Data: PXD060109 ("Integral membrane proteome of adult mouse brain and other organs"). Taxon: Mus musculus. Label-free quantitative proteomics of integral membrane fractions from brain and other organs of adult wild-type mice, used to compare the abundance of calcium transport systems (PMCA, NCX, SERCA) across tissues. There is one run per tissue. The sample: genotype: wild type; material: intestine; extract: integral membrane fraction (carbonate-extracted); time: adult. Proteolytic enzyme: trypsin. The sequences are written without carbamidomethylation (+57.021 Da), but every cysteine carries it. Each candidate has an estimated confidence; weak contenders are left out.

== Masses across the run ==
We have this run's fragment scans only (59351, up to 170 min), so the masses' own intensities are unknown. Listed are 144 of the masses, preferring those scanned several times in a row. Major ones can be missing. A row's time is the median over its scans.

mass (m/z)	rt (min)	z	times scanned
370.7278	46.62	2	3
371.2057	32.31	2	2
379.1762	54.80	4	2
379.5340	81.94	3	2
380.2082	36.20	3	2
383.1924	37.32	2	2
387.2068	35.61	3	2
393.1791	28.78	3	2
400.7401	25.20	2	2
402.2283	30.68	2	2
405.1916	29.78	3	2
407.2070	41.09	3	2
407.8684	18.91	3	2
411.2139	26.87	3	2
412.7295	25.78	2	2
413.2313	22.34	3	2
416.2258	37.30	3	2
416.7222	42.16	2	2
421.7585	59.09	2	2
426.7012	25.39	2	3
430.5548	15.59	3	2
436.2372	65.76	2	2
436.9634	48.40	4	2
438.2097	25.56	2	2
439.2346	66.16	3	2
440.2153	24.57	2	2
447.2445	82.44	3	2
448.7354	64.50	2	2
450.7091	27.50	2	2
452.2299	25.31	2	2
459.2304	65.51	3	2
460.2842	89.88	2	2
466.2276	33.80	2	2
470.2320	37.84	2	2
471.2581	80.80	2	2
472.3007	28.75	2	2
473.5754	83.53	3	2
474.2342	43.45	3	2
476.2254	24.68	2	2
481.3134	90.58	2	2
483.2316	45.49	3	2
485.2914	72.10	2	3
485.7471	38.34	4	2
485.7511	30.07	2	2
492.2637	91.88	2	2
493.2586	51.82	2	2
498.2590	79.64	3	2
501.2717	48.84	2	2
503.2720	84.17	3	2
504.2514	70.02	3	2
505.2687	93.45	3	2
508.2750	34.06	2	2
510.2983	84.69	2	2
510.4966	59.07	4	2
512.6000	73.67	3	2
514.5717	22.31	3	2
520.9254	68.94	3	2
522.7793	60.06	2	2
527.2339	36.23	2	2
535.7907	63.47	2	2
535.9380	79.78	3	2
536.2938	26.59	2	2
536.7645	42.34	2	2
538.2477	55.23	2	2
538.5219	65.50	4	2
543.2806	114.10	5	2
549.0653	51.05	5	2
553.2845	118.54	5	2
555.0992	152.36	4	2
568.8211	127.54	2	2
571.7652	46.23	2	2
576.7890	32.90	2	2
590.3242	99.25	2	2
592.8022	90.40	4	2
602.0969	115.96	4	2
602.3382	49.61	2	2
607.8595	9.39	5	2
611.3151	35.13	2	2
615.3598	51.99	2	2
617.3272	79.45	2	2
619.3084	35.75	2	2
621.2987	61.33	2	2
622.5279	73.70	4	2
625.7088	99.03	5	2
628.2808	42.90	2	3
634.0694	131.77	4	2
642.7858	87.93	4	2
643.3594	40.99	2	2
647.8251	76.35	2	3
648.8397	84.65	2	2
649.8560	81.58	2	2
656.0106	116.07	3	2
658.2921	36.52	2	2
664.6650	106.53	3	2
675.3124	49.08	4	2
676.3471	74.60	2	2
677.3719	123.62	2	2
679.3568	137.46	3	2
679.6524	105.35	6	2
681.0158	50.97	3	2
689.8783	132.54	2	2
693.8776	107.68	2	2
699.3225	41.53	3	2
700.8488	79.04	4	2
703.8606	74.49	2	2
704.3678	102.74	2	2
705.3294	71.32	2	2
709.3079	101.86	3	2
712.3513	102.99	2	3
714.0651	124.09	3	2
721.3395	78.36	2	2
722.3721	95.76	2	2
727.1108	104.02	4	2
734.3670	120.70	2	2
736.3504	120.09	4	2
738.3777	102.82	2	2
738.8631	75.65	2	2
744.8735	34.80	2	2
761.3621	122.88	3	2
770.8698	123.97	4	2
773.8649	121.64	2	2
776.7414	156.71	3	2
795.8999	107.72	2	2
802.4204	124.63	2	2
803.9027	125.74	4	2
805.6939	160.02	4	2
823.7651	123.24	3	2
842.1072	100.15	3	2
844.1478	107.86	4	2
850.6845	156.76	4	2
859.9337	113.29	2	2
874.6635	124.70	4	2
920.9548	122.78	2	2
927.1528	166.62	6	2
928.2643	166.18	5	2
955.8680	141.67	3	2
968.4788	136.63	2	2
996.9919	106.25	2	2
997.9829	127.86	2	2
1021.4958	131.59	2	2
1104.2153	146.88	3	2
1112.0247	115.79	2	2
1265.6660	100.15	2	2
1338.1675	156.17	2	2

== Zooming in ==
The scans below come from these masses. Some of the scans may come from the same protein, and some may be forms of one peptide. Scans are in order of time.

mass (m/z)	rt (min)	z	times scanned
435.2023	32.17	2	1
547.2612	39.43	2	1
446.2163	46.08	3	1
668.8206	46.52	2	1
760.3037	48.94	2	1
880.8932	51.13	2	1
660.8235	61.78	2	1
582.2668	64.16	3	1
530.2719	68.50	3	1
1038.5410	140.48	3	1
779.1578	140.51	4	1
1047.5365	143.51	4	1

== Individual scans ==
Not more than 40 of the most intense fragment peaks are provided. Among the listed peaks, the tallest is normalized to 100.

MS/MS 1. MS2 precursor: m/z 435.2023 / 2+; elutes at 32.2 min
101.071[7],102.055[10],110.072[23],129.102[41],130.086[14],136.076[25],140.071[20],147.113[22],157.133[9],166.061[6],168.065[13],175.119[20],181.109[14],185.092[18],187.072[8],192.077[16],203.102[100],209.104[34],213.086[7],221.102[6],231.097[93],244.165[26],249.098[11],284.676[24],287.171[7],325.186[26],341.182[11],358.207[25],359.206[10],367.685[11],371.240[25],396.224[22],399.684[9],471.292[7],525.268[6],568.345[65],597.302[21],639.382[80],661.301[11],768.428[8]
Peak annotations:
147.113  y1 +K
661.301  y5
399.684  y6++ +H
209.104  b2 +AH
129.102  y1-H2O
130.086  y1-NH3
287.171  y3-CH4SO
597.302  y5-CH4SO
367.685  y6-CH4SO++
181.109  a2
110.072  imm H
136.076  imm Y
First choice: AHYFGM[+15.9949]K
Match confidence: 0.60
Competing matches: something unlisted 0.40
Protein: Sphingosine-1-phosphate lyase 1 (Sgpl1, Q8R0X7), if the peptide is right

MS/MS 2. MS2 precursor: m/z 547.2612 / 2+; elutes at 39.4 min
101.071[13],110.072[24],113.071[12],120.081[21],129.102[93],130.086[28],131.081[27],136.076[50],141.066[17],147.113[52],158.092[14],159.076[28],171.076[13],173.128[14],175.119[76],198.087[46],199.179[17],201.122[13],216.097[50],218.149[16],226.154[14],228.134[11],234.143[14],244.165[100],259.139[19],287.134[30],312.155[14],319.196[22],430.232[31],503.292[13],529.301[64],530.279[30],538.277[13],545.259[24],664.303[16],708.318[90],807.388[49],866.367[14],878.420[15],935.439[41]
Peak annotations:
147.113  y1 +K
244.165  y2 +P
430.232  y4 +GE
545.259  y5 +N[+0.9840]
708.318  y6 +Y
807.388  y7 +V
878.420  y8 +A
935.439  y9 +G
159.076  b2 +AS
216.097  b3 +G
287.134  b4 +A
129.102  y1-H2O
130.086  y1-NH3
226.154  y2-H2O
141.066  b2-H2O
198.087  b3-H2O
131.081  a2
259.139  a4
228.134  internal GAV
136.076  imm Y
First choice: ASGAVYN[+0.9840]GEPK
Match confidence: 0.99
Protein: Sphingosine-1-phosphate lyase 1 (Sgpl1, Q8R0X7)

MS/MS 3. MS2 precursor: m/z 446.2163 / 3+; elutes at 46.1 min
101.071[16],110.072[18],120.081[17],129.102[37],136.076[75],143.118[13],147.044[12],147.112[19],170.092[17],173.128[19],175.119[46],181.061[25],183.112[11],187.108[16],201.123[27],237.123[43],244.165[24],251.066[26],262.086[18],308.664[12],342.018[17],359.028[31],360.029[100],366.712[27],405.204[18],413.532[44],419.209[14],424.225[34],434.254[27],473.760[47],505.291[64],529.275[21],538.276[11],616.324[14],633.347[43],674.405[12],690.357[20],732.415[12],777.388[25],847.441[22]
Peak annotations:
175.119  y1 +R
434.254  y3 +MK
505.291  y4 +A
633.347  y5 +Q
732.415  y6 +V
366.712  y6++
847.441  y7 +D
424.225  y7++
473.760  y8++ +V
538.276  y9++ +E
262.086  b2 +NM[+15.9949]
616.324  y5-NH3
308.664  y5-NH3++
529.275  y9-H2O++
101.071  imm Q
First choice: NM[+15.9949]EVDVQAMKR
Match confidence: 0.99
Protein: Sphingosine-1-phosphate lyase 1 (Sgpl1, Q8R0X7)

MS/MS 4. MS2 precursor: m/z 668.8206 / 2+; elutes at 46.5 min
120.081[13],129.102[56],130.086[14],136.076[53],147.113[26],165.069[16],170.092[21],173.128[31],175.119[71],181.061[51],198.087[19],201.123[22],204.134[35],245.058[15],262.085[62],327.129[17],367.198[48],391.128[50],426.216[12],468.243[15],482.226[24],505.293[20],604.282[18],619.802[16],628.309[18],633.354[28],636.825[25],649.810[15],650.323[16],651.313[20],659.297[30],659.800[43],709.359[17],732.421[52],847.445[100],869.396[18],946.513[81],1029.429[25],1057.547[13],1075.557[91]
Same neutral mass as scan 3, at another charge and at about the same time. The peaks in common include scan 3's b2, y1, y4, y5, y6 and y7.
Peak annotations:
175.119  y1 +R
505.293  y4 +AMK
633.354  y5 +Q
732.421  y6 +V
847.445  y7 +D
946.513  y8 +V
1075.557  y9 +E
262.085  b2 +NM[+15.9949]
391.128  b3 +E
1057.547  y9-H2O
198.087  b2-CH4SO
245.058  b2-NH3
327.129  b3-CH4SO
636.825  prec-CH4SO++
First choice: NM[+15.9949]EVDVQAMKR
Match confidence: 0.99
Protein: Sphingosine-1-phosphate lyase 1 (Sgpl1, Q8R0X7)

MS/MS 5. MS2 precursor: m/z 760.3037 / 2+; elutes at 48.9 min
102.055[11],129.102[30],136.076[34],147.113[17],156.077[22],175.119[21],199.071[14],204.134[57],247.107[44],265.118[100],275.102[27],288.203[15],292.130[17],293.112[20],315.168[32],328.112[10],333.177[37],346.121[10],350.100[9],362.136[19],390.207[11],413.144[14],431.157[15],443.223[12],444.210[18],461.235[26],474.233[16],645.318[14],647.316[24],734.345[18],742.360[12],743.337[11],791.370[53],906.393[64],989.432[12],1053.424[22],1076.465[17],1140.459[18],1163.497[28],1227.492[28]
Peak annotations:
147.113  y1 +K
204.134  y2 +G
333.177  y3 +E
461.235  y4 +Q
647.316  y5 +W
734.345  y6 +S
791.370  y7 +G
906.393  y8 +D
1053.424  y9 +M[+15.9949]
1140.459  y10 +S
1227.492  y11 +S
293.112  b2 +EY
129.102  y1-H2O
315.168  y3-H2O
443.223  y4-H2O
444.210  y4-NH3
989.432  y9-CH4SO
1076.465  y10-CH4SO
1163.497  y11-CH4SO
275.102  b2-H2O
362.136  b3-H2O
102.055  a1
265.118  a2
350.100  internal SM[+15.9949]D
136.076  imm Y
First choice: EYSSM[+15.9949]DGSWQEGK
Match confidence: 0.99
Protein: Sphingosine-1-phosphate lyase 1 (Sgpl1, Q8R0X7)

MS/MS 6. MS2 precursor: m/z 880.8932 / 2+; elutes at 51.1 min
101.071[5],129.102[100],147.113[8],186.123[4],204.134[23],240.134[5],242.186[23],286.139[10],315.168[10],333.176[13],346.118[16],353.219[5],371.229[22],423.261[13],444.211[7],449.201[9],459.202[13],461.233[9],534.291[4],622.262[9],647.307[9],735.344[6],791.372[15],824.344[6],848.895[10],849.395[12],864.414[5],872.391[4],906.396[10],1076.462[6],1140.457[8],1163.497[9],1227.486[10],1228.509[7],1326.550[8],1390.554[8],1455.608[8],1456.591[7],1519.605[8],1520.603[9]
Relative to scan 5, the neutral mass is about 241.18 Da heavier. The peaks in common include scan 5's y2, y3, y4, y5, y7, y8, y10 and y11. Moved by the same mass: scan 5's b2 to 534.291 (b4 here).
Peak annotations:
147.113  y1 +K
204.134  y2 +G
333.176  y3 +E
461.233  y4 +Q
647.307  y5 +W
791.372  y7 +GS
906.396  y8 +D
1140.457  y10 +SM[+15.9949]
1227.486  y11 +S
1390.554  y12 +Y
1519.605  y13 +E
824.344  y14++ +K
242.186  b2 +LK
371.229  b3 +E
534.291  b4 +Y
129.102  y1-H2O
186.123  y2-H2O
315.168  y3-H2O
444.211  y4-NH3
1076.462  y10-CH4SO
1163.497  y11-CH4SO
1326.550  y12-CH4SO
1455.608  y13-CH4SO
353.219  b3-H2O
848.895  prec-CH4SO++
872.391  prec-NH3++
459.202  internal GSWQ
101.071  imm Q
849.395  prec-CH4SO++ isotope
1520.603  y13 isotope
First choice: LKEYSSM[+15.9949]DGSWQEGK
Match confidence: 0.99
Protein: Sphingosine-1-phosphate lyase 1 (Sgpl1, Q8R0X7)

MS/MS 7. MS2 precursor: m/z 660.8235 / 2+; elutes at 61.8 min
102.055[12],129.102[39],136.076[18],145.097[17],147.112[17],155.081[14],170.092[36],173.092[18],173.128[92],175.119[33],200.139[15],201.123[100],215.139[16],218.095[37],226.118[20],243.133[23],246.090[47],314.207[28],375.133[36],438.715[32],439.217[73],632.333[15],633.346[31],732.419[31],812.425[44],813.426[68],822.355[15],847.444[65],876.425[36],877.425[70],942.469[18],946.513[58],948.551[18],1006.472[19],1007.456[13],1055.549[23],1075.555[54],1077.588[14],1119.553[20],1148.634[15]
Compared with scan 4, the neutral mass is about 15.99 Da lighter. Recurring here: scan 4's y1, y5, y6, y7, y8 and y9. Moved by the same mass: scan 4's b2 to 246.090, b3 to 375.133.
Peak annotations:
175.119  y1 +R
633.346  y5
732.419  y6 +V
847.444  y7 +D
946.513  y8 +V
1075.555  y9 +E
246.090  b2 +NM
375.133  b3 +E
218.095  a2
102.055  imm E
First choice: NMEVDVQAMKR
Match confidence: 0.99
Protein: Sphingosine-1-phosphate lyase 1 (Sgpl1, Q8R0X7)

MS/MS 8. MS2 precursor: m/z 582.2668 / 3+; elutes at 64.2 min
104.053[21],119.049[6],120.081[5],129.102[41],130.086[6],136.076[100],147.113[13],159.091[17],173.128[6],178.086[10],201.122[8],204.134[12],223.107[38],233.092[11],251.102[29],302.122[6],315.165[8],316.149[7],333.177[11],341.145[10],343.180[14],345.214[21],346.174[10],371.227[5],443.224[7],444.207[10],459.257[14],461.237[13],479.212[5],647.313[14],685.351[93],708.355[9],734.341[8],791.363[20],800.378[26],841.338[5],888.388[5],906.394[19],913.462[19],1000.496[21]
Relative to scan 6, the neutral mass is about 15.99 Da lighter. The peaks in common include that scan's b3, y1, y2, y3, y4, y5, y7 and y8.
Peak annotations:
147.113  y1 +K
204.134  y2 +G
333.177  y3 +E
461.237  y4 +Q
647.313  y5 +W
734.341  y6 +S
791.363  y7 +G
906.394  y8 +D
371.227  b3 +LKE
708.355  b6 +YSS
129.102  y1-H2O
130.086  y1-NH3
315.165  y3-H2O
316.149  y3-NH3
443.224  y4-H2O
444.207  y4-NH3
888.388  y8-H2O
223.107  internal YS-CO
233.092  internal YS-H2O
251.102  internal YS
104.053  imm M
136.076  imm Y
159.091  imm W
First choice: LKEYSSMDGSWQEGK
Match confidence: 0.99
Protein: Sphingosine-1-phosphate lyase 1 (Sgpl1, Q8R0X7)

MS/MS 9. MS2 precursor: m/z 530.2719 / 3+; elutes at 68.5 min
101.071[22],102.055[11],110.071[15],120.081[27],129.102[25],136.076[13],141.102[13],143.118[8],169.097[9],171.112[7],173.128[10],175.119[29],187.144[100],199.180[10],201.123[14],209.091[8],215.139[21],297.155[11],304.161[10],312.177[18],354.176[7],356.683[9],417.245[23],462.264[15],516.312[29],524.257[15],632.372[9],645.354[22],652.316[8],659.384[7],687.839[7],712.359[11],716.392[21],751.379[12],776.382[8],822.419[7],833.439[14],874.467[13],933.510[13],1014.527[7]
Peak annotations:
175.119  y1 +R
304.161  y2 +E
417.245  y3 +L
516.312  y4 +V
645.354  y5 +E
716.392  y6 +A
874.467  y8 +GT
687.839  y13++
215.139  b2 +TL
1014.527  y10-CH4SO
187.144  a2
141.102  internal PA-CO
169.097  internal PA
297.155  internal PAQ
354.176  internal PAQG
101.071  imm Q
102.055  imm E
First choice: TLPAQGM[+15.9949]GTAEVLER
Match confidence: 0.99
Protein: Sphingosine-1-phosphate lyase 1 (Sgpl1, Q8R0X7)

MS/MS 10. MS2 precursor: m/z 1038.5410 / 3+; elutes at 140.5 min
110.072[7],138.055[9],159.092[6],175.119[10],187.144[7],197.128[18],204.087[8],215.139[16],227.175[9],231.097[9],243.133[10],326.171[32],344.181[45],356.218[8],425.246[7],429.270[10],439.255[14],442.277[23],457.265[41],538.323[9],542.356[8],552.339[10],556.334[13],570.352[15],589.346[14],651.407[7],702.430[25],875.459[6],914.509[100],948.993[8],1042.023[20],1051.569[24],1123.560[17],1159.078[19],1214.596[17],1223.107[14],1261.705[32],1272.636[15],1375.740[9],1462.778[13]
Peak annotations:
175.119  y1 +R
442.277  y4 +PGL
589.346  y5 +F
702.430  y6 +I
914.509  y8 +PD
1051.569  y9 +H
1261.705  y11 +PL
1375.740  y12 +N
1462.778  y13 +S
875.459  y15++ +TW
948.993  y16++ +F
1042.023  y18++ +GE
1123.560  y19++ +Y
1159.078  y20++ +A
1223.107  y21++ +Q
1272.636  y22++ +V
215.139  b2 +LT
344.181  b3 +E
457.265  b4 +L
570.352  b5 +L
425.246  y4-NH3
1214.596  y21-NH3++
197.128  b2-H2O
326.171  b3-H2O
439.255  b4-H2O
552.339  b5-H2O
651.407  b6-H2O
187.144  a2
429.270  a4
542.356  a5
227.175  internal LL
231.097  internal TE
243.133  internal EL
356.218  internal ELL
110.072  imm H
159.092  imm W
First choice: LTELLVQAYGEFTWSNPLHPDIFPGLR
Match confidence: 0.99
Protein: Sphingosine-1-phosphate lyase 1 (Sgpl1, Q8R0X7)

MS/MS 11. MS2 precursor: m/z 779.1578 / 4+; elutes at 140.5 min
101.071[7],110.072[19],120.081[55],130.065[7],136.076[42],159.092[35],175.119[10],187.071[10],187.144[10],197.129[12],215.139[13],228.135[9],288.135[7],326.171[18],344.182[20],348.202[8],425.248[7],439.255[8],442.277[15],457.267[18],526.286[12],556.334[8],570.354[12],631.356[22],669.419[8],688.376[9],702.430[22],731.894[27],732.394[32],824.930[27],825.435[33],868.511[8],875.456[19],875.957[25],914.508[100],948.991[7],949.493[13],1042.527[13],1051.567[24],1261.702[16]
Same neutral mass as scan 10, at another charge and at about the same time. Recurring here: that scan's y1, y4, y6, y8, y9, y11, y15++ and y16++.
Peak annotations:
175.119  y1 +R
442.277  y4 +PGL
702.430  y6 +IF
914.508  y8 +PD
1051.567  y9 +H
526.286  y9++
1261.702  y11 +PL
631.356  y11++
688.376  y12++ +N
731.894  y13++ +S
824.930  y14++ +W
875.456  y15++ +T
948.991  y16++ +F
215.139  b2 +LT
344.182  b3 +E
457.267  b4 +L
570.354  b5 +L
669.419  b6 +V
868.511  b8 +QA
425.248  y4-NH3
197.129  b2-H2O
326.171  b3-H2O
439.255  b4-H2O
187.144  a2
187.071  internal GE
228.135  internal VQ
288.135  internal TW
348.202  internal PLH
101.071  imm Q
110.072  imm H
120.081  imm F
136.076  imm Y
159.092  imm W
732.394  y13++ isotope
825.435  y14++ isotope
875.957  y15++ isotope
949.493  y16++ isotope
First choice: LTELLVQAYGEFTWSNPLHPDIFPGLR
Match confidence: 0.99
Protein: Sphingosine-1-phosphate lyase 1 (Sgpl1, Q8R0X7)

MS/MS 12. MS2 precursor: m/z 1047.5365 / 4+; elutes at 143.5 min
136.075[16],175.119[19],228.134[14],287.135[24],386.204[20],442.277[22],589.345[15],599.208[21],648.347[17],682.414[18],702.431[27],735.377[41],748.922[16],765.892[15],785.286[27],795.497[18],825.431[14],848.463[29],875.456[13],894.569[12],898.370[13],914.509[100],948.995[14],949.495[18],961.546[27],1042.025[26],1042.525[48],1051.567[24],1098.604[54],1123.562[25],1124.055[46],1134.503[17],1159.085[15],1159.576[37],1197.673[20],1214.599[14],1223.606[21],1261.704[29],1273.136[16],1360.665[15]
Compared with scan 11, this peptide measures about 1073.51 Da heavier. The peaks in common include that scan's y1, y4, y6, y8, y9, y11, y15++ and y16++.
Peak annotations:
175.119  y1 +R
442.277  y4 +PGL
589.345  y5 +F
702.431  y6 +I
914.509  y8 +PD
1051.567  y9 +H
1261.704  y11 +PL
875.456  y15++
948.995  y16++ +F
1042.025  y18++ +GE
1123.562  y19++ +Y
287.135  b4
386.204  b5 +V
765.892  b15++
1214.599  y21-NH3++
228.134  internal VQ
682.414  internal PKLTEL
136.075  imm Y
949.495  y16++ isotope
1042.525  y18++ isotope
1124.055  y19++ isotope
First choice: ASGAVYNGEPKLTELLVQAYGEFTWSNPLHPDIFPGLR
Match confidence: 0.90
Protein: Sphingosine-1-phosphate lyase 1 (Sgpl1, Q8R0X7)

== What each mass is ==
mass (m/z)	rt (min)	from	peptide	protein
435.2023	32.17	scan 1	AHYFGM[+15.9949]K (uncertain)	Sgpl1, if the peptide is right
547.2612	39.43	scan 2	ASGAVYN[+0.9840]GEPK	Sgpl1
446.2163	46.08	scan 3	NM[+15.9949]EVDVQAMKR	Sgpl1
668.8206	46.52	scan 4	NM[+15.9949]EVDVQAMKR	Sgpl1
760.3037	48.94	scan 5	EYSSM[+15.9949]DGSWQEGK	Sgpl1
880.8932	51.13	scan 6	LKEYSSM[+15.9949]DGSWQEGK	Sgpl1
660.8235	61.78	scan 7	NMEVDVQAMKR	Sgpl1
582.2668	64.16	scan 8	LKEYSSMDGSWQEGK	Sgpl1
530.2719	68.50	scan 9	TLPAQGM[+15.9949]GTAEVLER	Sgpl1
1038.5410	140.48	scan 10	LTELLVQAYGEFTWSNPLHPDIFPGLR	Sgpl1
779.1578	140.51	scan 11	LTELLVQAYGEFTWSNPLHPDIFPGLR	Sgpl1
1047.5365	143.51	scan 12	ASGAVYNGEPKLTELLVQAYGEFTWSNPLHPDIFPGLR	Sgpl1

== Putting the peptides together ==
- Scans 2, 3, 4, 5, 6, 7, 8, 9, 10, 11 and 12: 7 peptides of Sphingosine-1-phosphate lyase 1 (Sgpl1, Q8R0X7). These scans cover residues 115-182 and 264-274 of its 568 residues. Scan 1 may belong here too.